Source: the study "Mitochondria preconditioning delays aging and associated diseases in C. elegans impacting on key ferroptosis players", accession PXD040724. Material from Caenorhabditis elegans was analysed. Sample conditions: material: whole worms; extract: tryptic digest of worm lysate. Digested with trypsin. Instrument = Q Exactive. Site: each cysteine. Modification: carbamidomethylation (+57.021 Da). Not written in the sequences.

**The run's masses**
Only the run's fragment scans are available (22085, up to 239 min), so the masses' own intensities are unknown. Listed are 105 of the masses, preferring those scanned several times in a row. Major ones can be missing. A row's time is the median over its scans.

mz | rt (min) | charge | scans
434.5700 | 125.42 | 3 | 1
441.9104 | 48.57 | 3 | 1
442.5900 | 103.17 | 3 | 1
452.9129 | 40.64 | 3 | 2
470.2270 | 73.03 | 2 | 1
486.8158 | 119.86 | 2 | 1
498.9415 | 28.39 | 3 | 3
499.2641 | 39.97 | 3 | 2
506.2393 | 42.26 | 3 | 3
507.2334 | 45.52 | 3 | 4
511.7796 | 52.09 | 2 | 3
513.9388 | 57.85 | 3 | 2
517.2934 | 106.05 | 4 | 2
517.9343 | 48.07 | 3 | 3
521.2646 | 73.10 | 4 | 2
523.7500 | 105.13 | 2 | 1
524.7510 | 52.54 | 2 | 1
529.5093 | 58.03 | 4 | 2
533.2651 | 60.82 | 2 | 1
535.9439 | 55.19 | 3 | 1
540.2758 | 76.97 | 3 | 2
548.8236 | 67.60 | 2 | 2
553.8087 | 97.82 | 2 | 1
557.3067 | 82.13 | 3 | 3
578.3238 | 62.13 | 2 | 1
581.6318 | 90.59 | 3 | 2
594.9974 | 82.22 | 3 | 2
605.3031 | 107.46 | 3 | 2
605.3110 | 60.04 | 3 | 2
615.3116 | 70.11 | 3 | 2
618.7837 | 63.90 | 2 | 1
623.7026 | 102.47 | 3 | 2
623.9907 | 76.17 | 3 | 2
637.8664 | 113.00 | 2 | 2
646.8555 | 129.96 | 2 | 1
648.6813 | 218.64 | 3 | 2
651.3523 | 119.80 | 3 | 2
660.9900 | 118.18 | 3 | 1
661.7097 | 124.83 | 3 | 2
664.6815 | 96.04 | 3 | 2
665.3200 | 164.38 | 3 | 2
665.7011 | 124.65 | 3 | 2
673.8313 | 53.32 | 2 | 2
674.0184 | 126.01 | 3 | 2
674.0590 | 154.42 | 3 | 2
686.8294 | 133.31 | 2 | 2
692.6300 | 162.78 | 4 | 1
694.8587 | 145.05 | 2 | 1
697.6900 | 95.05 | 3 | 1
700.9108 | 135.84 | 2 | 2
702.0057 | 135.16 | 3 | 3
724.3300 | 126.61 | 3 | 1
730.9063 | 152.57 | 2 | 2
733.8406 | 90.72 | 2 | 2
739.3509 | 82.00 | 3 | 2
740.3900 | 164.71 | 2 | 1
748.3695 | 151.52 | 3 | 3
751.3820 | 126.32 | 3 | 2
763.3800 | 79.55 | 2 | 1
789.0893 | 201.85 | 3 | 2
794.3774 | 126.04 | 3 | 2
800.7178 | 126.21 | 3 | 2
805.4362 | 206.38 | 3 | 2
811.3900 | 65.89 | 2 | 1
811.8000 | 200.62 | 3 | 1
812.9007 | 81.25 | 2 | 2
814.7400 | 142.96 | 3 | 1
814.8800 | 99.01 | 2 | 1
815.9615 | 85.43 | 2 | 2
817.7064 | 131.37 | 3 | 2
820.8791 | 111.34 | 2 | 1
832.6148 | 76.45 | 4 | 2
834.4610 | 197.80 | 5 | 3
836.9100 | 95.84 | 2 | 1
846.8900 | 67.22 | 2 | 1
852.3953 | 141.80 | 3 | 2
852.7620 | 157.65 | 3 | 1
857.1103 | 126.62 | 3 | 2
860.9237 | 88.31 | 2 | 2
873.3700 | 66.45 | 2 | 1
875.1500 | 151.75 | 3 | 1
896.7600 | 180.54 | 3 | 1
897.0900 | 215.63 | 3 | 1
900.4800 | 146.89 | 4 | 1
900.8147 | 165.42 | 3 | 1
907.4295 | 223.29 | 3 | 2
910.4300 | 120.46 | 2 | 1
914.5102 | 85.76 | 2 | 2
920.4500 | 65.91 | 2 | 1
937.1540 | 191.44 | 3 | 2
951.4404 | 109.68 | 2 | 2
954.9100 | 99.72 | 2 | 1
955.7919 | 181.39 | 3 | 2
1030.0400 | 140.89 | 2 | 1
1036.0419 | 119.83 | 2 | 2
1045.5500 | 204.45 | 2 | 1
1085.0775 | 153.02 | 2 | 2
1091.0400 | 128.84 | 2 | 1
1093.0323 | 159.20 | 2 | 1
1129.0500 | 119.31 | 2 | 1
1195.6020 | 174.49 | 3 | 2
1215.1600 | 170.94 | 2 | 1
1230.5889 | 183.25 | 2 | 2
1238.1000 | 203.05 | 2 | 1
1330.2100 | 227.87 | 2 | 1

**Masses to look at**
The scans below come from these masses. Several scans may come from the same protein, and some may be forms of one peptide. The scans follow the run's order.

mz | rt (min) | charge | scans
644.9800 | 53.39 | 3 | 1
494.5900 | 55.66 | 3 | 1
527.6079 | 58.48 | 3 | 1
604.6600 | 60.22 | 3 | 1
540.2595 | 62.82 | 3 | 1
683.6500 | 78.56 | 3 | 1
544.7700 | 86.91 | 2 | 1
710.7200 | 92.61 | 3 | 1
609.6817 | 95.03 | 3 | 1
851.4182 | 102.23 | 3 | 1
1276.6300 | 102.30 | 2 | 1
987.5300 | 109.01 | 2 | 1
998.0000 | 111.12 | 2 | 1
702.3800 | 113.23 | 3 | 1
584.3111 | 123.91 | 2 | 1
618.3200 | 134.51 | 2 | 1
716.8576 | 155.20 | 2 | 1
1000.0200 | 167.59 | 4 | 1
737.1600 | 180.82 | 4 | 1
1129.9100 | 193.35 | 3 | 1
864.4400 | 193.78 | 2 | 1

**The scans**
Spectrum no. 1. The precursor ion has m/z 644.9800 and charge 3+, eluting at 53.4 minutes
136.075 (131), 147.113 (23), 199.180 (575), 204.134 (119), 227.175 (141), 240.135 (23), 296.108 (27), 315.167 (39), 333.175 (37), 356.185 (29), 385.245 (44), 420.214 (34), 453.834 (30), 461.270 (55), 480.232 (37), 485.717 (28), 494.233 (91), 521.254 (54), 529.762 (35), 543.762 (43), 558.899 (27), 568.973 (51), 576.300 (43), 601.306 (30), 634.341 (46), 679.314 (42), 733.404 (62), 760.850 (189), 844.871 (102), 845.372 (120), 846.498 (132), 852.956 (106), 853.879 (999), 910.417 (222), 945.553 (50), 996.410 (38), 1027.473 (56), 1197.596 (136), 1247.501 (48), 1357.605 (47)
Fragment matches: 853.88: y14^2, 199.18: a2, 910.42: y15^2, 760.85: y12^2, 227.18: b2, 1197.60: y10, 136.08: immonium Y, 845.37: y14-NH3^2, 204.13: y2, 844.87: y14-H2O^2, 1027.47: y8, 461.27: y4, 1357.61: b11, 576.30: b5, 679.31: b11^2, 315.17: y3-H2O, 333.18: y3, 147.11: y1
Top candidate: IIGEYCGLCKYDKEGK
Confidence: 99%
From: Small ribosomal subunit protein eS12 (rps-12, P49196)

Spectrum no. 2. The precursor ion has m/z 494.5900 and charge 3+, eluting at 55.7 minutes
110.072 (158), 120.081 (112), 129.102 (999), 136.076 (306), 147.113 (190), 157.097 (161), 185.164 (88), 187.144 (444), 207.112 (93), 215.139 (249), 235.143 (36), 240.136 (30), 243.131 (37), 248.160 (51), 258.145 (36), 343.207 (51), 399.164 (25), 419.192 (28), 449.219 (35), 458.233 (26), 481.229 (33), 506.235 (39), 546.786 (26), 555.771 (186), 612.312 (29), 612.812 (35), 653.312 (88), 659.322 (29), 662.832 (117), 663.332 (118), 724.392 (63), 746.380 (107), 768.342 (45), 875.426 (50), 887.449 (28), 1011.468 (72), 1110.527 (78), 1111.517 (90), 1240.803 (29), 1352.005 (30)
Fragment matches: none made
Top candidate: none found

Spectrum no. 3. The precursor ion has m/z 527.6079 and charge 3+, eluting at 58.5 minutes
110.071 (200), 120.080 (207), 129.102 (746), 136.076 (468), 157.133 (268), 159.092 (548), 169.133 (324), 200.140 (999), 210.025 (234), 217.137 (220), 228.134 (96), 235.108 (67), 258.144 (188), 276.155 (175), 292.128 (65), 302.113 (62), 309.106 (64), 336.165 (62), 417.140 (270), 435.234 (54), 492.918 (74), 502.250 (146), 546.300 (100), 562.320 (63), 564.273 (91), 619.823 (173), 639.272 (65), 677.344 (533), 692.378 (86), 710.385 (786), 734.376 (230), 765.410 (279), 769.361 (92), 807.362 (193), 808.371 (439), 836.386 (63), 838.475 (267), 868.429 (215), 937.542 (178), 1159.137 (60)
Fragment matches: 200.14: a2, 710.39: y6, 129.10: y1-H2O, 159.09: immonium W, 677.34: y11^2, 417.14: internal DDW, 838.48: y7, 110.07: immonium H, 258.14: y2-H2O, 937.54: y8, 276.16: y2, 619.82: y10^2, 228.13: b2, 564.27: internal PTHVE, 692.38: y6-H2O, 562.32: y9^2, 302.11: internal DW, 336.17: internal PTH, 435.23: internal PTHV
Top candidate: NIDDWVKPTHVEK
Confidence: 99%
From: Aldehyde dehydrogenase (alh-4, A0A486WWU7)

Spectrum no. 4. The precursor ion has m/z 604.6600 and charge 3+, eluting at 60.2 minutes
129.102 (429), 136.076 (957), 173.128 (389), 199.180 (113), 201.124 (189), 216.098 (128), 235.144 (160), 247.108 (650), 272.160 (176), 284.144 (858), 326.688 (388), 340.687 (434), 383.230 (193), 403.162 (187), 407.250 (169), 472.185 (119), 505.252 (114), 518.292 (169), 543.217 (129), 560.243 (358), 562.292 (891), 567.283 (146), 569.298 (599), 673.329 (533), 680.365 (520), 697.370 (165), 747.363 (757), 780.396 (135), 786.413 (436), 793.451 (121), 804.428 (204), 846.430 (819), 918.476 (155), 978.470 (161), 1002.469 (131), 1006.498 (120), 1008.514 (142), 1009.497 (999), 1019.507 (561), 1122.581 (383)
Fragment matches: 562.29: y5, 284.14: b4^2, 569.30: b9^2, 1019.51: y9, 680.37: b5, 786.41: y7-H2O, 340.69: b5^2, 804.43: y7, 407.25: b3, 918.48: y8, 567.28: b4, 1002.47: y9-NH3, 793.45: b6
Top candidate: RIHCLITNEISNSVR
Confidence: 99%
From: glycogenin glucosyltransferase (gyg-2, O45819)

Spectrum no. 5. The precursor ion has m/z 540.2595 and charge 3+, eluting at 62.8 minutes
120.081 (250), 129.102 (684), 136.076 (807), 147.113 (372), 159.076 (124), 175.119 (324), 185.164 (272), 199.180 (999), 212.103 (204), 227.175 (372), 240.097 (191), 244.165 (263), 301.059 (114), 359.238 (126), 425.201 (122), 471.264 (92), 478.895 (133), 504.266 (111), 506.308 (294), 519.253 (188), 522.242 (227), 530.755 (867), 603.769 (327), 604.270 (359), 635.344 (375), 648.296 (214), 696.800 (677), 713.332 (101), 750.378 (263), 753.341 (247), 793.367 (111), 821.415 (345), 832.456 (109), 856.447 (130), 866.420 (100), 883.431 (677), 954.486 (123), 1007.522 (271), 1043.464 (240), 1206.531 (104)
Relative to scan 1, the neutral mass is about 314.16 Da lighter. The peaks in common include scan 1's b2 and y1. Moved by the same mass, divided by the ion's charge: scan 1's y10 to 883.43 (y7 here), y12^2 to 603.77 (y9^2 here), y14^2 to 696.80 (y11^2 here), y15^2 to 753.34 (y12^2 here).
Fragment matches: 199.18: a2, 136.08: immonium Y, 129.10: y1-H2O, 696.80: y11^2, 883.43: y7, 227.18: b2, 147.11: y1, 604.27: y9^2 iso1, 603.77: y9^2, 753.34: y12^2, 1043.46: y8, 522.24: y8^2, 425.20: y3, 1206.53: y9, 713.33: y5
Top candidate: IIGEYCGLCKYDK
Confidence: 99%
From: Small ribosomal subunit protein eS12 (rps-12, P49196)

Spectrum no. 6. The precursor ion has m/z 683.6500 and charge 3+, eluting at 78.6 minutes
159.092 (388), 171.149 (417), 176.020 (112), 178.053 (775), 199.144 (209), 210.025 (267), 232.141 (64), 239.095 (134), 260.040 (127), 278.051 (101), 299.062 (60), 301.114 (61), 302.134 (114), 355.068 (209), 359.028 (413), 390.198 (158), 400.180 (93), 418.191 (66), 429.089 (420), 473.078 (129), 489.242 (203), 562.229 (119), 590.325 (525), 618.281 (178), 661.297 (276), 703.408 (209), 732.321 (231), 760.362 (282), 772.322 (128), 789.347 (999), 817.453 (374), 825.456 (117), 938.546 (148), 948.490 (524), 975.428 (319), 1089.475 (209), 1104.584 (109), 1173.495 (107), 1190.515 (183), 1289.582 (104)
Fragment matches: 789.35: y7, 171.15: a2, 159.09: immonium W, 975.43: y8, 760.36: b8, 661.30: b7, 732.32: y6, 1089.48: y9, 199.14: b2, 489.24: y4, 1190.52: y10, 618.28: y5, 772.32: y7-NH3, 1173.50: y10-NH3, 1289.58: y11, 232.14: y2, 301.11: internal GNE
Top candidate: VVGCSSAVVTNWGNEEQGR
Confidence: 99%
From: Small ribosomal subunit protein eS12 (rps-12, P49196)
Probably co-isolated: SSSGVMNLGGSLTR (2+, m/z 683.34): 418.19: b5, 590.33: y6, 703.41: y7, 817.45: y8, 948.49: y9, 1104.58: y11

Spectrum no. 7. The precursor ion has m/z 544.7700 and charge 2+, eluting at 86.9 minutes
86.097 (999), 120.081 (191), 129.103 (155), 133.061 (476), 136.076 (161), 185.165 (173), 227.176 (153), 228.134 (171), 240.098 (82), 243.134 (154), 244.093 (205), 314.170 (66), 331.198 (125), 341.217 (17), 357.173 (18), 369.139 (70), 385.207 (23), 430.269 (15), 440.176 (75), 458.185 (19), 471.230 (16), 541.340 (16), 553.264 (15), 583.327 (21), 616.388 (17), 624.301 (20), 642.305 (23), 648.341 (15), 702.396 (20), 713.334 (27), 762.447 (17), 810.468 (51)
Fragment matches: 86.10: immonium L/I, 133.06: y1, 244.09: y2-H2O, 243.13: internal LE, 240.10: b2-H2O, 440.18: b4-H2O, 369.14: b3-H2O, 314.17: internal EAL, 713.33: b7, 642.31: b6, 385.21: internal EALA, 624.30: b6-H2O, 458.19: b4, 357.17: y3-H2O, 553.26: b5-H2O
Top candidate: EQEALAALEN as its M+1 isotope
Confidence: 85%

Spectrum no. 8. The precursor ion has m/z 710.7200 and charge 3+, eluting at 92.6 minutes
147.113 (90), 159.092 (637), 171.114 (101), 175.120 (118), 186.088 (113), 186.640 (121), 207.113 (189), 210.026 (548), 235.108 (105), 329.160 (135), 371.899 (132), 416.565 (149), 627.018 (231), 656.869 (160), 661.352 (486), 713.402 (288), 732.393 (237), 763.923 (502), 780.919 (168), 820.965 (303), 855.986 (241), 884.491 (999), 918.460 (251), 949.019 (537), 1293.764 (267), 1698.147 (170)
Fragment matches: 884.49: y17^2, 763.92: y14^2, 713.40: y13^2, 855.99: y16^2, 207.11: a2, 175.12: y1, 235.11: b2
Top candidate: YAQGALTLLNSLHASGTTRR
Confidence: 90%
From: glycogenin glucosyltransferase (gyg-2, O45819)

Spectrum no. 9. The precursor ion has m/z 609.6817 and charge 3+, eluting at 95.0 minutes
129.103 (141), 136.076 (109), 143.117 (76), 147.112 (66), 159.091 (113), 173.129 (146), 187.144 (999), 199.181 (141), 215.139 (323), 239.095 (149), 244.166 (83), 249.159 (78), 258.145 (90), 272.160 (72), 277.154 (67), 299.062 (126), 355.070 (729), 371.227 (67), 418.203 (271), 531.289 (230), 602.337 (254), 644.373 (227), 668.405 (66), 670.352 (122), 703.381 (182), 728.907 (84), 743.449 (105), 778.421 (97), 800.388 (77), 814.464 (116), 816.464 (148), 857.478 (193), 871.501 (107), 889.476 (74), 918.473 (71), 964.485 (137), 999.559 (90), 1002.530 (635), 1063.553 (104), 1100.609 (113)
Fragment matches: 418.20: y4, 531.29: y5, 644.37: y6, 857.48: y17^2, 173.13: a2, 1100.61: y11, 871.50: y9, 743.45: y7, 258.15: b3, 999.56: y10, 728.91: y14^2, 371.23: b4
Top candidate: ISGLLDKTQGAVLIGGER
Confidence: 99%
From: Aldehyde dehydrogenase (alh-4, A0A486WWU7)
Probably co-isolated: TLGELTPNLMK (2+, m/z 608.83): 147.11: y1, 215.14: b2, 272.16: b3, 602.34: y5, 703.38: y6, 816.46: y7, 1002.53: y9

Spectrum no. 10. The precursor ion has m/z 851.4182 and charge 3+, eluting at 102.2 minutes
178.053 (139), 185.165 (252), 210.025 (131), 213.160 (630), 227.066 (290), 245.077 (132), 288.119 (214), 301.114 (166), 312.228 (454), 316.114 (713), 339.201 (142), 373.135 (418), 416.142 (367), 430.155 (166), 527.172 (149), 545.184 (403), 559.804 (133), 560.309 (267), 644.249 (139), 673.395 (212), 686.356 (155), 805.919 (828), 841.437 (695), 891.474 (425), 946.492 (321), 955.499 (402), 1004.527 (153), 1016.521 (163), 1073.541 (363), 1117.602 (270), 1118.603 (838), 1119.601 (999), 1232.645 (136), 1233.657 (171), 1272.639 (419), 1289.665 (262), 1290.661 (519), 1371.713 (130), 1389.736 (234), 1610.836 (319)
Fragment matches: 805.92: y16^2, 316.11: b3, 841.44: y17^2, 1272.64: y12, 373.14: b4, 545.18: b6, 1073.54: y10, 946.49: y19-NH3^2, 1610.84: y16, 227.07: b2-H2O, 288.12: a3, 673.40: y6, 430.16: b5, 301.11: internal DAGG, 1016.52: y9, 686.36: y13^2, 1004.53: y20^2, 527.17: b6-H2O, 339.20: internal VAPA, 644.25: b7, 245.08: b2, 1371.71: y13
Top candidate: (ac)-SDAGGDVQVAPAAVAQGPMDKEGALR
Confidence: 99%
From: Small ribosomal subunit protein eS12 (rps-12, P49196)

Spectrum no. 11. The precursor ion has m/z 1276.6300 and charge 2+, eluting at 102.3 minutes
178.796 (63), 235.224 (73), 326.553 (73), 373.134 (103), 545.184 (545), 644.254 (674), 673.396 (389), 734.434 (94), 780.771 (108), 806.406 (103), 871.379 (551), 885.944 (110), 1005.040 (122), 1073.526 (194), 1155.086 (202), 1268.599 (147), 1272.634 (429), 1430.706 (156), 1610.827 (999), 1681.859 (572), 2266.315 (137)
The same neutral mass as scan 10, in a different charge state and at about the same time. Recurring here: scan 10's b4, b6, b7, y6, y10, y12 and y16.
Fragment matches: 1610.83: y16, 644.25: b7, 1681.86: y17, 871.38: b9, 545.18: b6, 1272.63: y12, 673.40: y6, 1073.53: y10, 373.13: b4
Top candidate: (ac)-SDAGGDVQVAPAAVAQGPMDKEGALR
Confidence: 90%
From: Small ribosomal subunit protein eS12 (rps-12, P49196)

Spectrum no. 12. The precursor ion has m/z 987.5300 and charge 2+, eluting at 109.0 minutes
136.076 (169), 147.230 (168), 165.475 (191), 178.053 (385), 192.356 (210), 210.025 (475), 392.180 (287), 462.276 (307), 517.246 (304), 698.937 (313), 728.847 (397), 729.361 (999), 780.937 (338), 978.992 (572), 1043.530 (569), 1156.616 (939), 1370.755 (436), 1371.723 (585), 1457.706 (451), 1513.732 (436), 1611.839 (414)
Fragment matches: 729.36: y7, 1156.62: y11, 978.99: precursor-NH3^2, 1043.53: y10, 1370.76: y13, 136.08: immonium Y
Top candidate: YAQGALTLLNSLHASGTTR
Confidence: 60%
From: glycogenin glucosyltransferase (gyg-2, O45819), if the peptide is right

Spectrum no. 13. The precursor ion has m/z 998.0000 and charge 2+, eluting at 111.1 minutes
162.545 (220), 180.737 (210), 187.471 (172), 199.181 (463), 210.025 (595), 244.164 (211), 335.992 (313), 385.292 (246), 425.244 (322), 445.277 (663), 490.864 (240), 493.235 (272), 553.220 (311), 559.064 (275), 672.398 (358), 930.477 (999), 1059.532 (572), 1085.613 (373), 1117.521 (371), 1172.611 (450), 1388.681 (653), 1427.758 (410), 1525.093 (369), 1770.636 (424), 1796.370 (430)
Fragment matches: none made
Top candidate: no peptide assigned

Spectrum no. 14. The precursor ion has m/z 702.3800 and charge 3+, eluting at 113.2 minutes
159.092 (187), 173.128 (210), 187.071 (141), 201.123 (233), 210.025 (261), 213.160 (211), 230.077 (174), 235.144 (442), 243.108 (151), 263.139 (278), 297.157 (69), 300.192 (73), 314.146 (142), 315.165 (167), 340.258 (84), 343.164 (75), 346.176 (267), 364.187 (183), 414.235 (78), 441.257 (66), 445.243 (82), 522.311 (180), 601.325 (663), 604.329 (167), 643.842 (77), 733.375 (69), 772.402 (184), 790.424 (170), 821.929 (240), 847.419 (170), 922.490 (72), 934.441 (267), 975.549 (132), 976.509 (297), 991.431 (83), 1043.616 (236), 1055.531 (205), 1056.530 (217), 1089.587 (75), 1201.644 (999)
Fragment matches: 1201.64: y10, 601.33: y10^2, 235.14: a2, 263.14: b2, 346.18: b3-H2O, 821.93: y15^2, 201.12: internal VT, 173.13: internal VT-CO, 772.40: y14^2, 364.19: b3, 230.08: internal N(deam)GG, 975.55: y8, 445.24: b4-H2O, 343.16: internal N(deam)GGI, 300.19: internal VTV
Top candidate: YVTVVN(deam)GGIPETTDLLKER
Confidence: 90%
From: Aldehyde dehydrogenase (alh-4, A0A486WWU7)

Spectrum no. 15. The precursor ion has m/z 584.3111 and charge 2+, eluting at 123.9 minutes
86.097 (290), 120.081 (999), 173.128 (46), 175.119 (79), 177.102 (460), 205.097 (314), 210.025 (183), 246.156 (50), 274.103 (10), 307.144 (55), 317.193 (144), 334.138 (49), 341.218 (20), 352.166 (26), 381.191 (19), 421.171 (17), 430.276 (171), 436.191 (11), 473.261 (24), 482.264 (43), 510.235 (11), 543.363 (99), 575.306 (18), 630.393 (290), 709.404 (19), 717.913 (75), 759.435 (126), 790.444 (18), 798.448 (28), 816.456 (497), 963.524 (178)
Fragment matches: 120.08: immonium F, 816.46: y8, 177.10: a2, 205.10: b2, 630.39: y6, 86.10: immonium L/I, 963.52: y9, 430.28: y4, 317.19: y3, 759.44: y7, 543.36: y5, 175.12: y1, 246.16: y2, 334.14: internal FGE, 482.26: y9^2, 798.45: y8-H2O, 352.17: b3, 473.26: y9-H2O^2, 575.31: precursor-H2O^2, 421.17: internal FGES, 274.10: internal GES
Top candidate: GFFGESLLAAR
Confidence: 99%
From: Aldehyde dehydrogenase (alh-4, A0A486WWU7)

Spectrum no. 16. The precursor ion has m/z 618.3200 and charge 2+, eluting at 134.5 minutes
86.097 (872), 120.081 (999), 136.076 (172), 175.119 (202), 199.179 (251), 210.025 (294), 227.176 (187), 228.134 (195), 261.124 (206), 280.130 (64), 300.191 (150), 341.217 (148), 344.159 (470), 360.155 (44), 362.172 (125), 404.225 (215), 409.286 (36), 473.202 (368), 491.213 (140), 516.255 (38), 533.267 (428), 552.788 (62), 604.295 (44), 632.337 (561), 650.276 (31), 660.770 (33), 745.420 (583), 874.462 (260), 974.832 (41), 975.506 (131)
Fragment matches: 120.08: immonium F, 86.10: immonium L/I, 745.42: y6, 632.34: y5, 344.16: b3-H2O, 533.27: y4, 473.20: b4-H2O, 874.46: y7, 404.23: y3, 261.12: b2, 175.12: y1, 491.21: b4, 975.51: y8, 362.17: b3, 552.79: y9-H2O^2, 604.30: b5
Top candidate: (ac)-AFTELVETQR
Confidence: 99%
From: Aldehyde dehydrogenase (alh-4, A0A486WWU7)

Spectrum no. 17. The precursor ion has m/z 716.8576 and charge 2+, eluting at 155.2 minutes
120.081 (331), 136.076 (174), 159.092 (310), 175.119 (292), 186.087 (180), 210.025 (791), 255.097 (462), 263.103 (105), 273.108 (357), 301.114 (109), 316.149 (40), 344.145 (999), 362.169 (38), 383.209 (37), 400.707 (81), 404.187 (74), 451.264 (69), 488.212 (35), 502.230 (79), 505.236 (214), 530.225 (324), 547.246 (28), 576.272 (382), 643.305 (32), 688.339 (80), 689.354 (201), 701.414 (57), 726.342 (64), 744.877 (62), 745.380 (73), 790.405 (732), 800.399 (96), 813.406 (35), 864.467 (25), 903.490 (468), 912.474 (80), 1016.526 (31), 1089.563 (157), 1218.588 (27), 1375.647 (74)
Fragment matches: 344.15: b3, 790.41: y7, 903.49: y8, 255.10: b2-H2O, 576.27: y5, 273.11: b2, 530.23: b4, 159.09: immonium W, 175.12: y1, 505.24: y4, 689.35: y6, 1089.56: y9, 502.23: a4, 404.19: y3, 726.34: b6-H2O, 316.15: a3, 488.21: y4-NH3, 643.31: b5
Top candidate: (ac)-TEAWITLATNDR
Confidence: 99%
From: glycogenin glucosyltransferase (gyg-2, O45819)

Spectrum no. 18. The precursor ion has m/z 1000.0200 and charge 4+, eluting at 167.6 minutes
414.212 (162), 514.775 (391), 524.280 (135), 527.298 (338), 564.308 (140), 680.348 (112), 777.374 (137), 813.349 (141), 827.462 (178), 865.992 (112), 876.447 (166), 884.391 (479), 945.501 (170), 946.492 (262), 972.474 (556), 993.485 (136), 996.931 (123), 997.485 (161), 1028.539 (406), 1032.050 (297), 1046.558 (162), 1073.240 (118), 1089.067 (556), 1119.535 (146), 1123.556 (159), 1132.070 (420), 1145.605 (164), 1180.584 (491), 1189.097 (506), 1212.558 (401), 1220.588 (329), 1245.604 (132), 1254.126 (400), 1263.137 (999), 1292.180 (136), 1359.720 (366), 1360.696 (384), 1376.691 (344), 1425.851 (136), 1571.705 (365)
Fragment matches: 1189.10: y22^2, 1180.58: y22-NH3^2, 1132.07: y21^2, 1028.54: b9-H2O, 1254.13: y23-NH3^2, 514.78: b9-H2O^2, 1359.72: b12, 1376.69: y25^2, 945.50: b8, 1145.61: b10, 1046.56: b9, 1123.56: y21-NH3^2, 564.31: b10-H2O^2, 680.35: b12^2, 865.99: y16^2
Top candidate: LVNKFDEVTVVDIFNSNDSENLSLIGRPDLGVTFTK as its M+1 isotope
Confidence: 55%
From: glycogenin glucosyltransferase (gyg-2, O45819), if the peptide is right

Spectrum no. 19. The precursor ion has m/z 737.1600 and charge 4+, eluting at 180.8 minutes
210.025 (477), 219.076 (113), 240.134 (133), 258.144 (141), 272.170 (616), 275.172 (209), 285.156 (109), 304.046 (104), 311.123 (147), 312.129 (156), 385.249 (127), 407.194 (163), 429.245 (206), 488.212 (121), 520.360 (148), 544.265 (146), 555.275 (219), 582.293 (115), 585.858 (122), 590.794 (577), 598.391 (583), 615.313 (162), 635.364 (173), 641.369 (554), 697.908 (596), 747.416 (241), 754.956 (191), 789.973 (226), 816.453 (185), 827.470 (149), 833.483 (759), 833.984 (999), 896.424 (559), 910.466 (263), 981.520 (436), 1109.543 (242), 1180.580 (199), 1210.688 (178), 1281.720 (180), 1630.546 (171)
Fragment matches: none made
Top candidate: unidentified

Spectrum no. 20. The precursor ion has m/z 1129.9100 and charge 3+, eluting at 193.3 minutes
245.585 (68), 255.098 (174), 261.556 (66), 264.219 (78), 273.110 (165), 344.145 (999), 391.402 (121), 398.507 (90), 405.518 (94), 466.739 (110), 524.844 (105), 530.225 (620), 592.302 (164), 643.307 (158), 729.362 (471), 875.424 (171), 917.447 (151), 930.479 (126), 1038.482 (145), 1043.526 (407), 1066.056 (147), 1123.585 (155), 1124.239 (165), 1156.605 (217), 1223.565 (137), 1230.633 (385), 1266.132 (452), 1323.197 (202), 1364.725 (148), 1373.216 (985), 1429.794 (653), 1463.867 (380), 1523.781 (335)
Against scan 17, the neutral mass is about 1955.01 Da heavier. The peaks in common include that scan's b2, b3, b4 and b5.
Fragment matches: 344.15: b3, 1373.22: y26^2, 530.23: b4, 729.36: y7, 1043.53: y10, 1230.63: y23^2, 1156.61: y11, 255.10: b2-H2O, 273.11: b2, 1124.24: precursor-NH3^3, 592.30: y6, 643.31: b5, 917.45: b16^2
Top candidate: (ac)-TEAWITLATNDRYAQGALTLLNSLHASGTTR
Confidence: 90%
From: glycogenin glucosyltransferase (gyg-2, O45819)

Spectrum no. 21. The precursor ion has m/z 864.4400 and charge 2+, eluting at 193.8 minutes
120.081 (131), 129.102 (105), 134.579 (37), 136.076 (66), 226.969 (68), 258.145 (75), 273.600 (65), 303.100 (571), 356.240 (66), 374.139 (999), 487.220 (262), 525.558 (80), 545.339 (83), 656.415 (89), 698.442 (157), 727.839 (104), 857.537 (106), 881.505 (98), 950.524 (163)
Fragment matches: 374.14: b3, 303.10: b2, 487.22: b4, 950.52: y8, 120.08: immonium F, 129.10: y1-H2O, 258.15: y2-NH3, 136.08: immonium Y
Top candidate: (ac)-MEALYQSTNFLLQK
Confidence: 90%
From: Golgi SNAP receptor complex member 2 homolog memb-1 (memb-1, P41941)

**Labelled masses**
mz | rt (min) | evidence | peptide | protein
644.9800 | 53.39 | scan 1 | IIGEYCGLCKYDKEGK | rps-12
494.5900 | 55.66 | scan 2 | no label | -
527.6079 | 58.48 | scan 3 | NIDDWVKPTHVEK | alh-4
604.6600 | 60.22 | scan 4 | RIHCLITNEISNSVR | gyg-2
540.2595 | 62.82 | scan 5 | IIGEYCGLCKYDK | rps-12
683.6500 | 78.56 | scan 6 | VVGCSSAVVTNWGNEEQGR | rps-12
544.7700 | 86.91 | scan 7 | EQEALAALEN as its M+1 isotope | -
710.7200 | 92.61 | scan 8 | YAQGALTLLNSLHASGTTRR | gyg-2
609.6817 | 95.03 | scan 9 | ISGLLDKTQGAVLIGGER | alh-4
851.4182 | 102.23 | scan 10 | (ac)-SDAGGDVQVAPAAVAQGPMDKEGALR | rps-12
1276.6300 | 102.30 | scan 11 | (ac)-SDAGGDVQVAPAAVAQGPMDKEGALR | rps-12
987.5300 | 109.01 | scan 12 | YAQGALTLLNSLHASGTTR (uncertain) | gyg-2, if the peptide is right
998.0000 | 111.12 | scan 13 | no label | -
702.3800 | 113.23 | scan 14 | YVTVVN(deam)GGIPETTDLLKER | alh-4
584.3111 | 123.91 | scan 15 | GFFGESLLAAR | alh-4
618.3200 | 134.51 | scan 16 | (ac)-AFTELVETQR | alh-4
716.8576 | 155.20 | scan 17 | (ac)-TEAWITLATNDR | gyg-2
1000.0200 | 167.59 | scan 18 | LVNKFDEVTVVDIFNSNDSENLSLIGRPDLGVTFTK as its M+1 isotope (uncertain) | gyg-2, if the peptide is right
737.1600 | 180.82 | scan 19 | no label | -
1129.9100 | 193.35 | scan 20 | (ac)-TEAWITLATNDRYAQGALTLLNSLHASGTTR | gyg-2
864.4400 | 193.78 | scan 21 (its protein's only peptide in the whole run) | (ac)-MEALYQSTNFLLQK | memb-1 (rests on one peptide)

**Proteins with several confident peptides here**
- Scans 1, 5, 6, 10 and 11: 4 peptides of Small ribosomal subunit protein eS12 (rps-12, P49196). These scans cover residues 2-27, 92-107 and 111-129 of its 140 residues.
- Scans 3, 9, 14, 15 and 16: 5 peptides of Aldehyde dehydrogenase (alh-4, A0A486WWU7). These scans cover residues 2-11, 76-88, 161-179, 293-310 and 432-442 of its 495 residues.
- Scans 4, 8, 17 and 20: 4 peptides of glycogenin glucosyltransferase (gyg-2, O45819). These scans cover residues 2-47 of its 300 residues. Scans 12 and 18 may belong here too.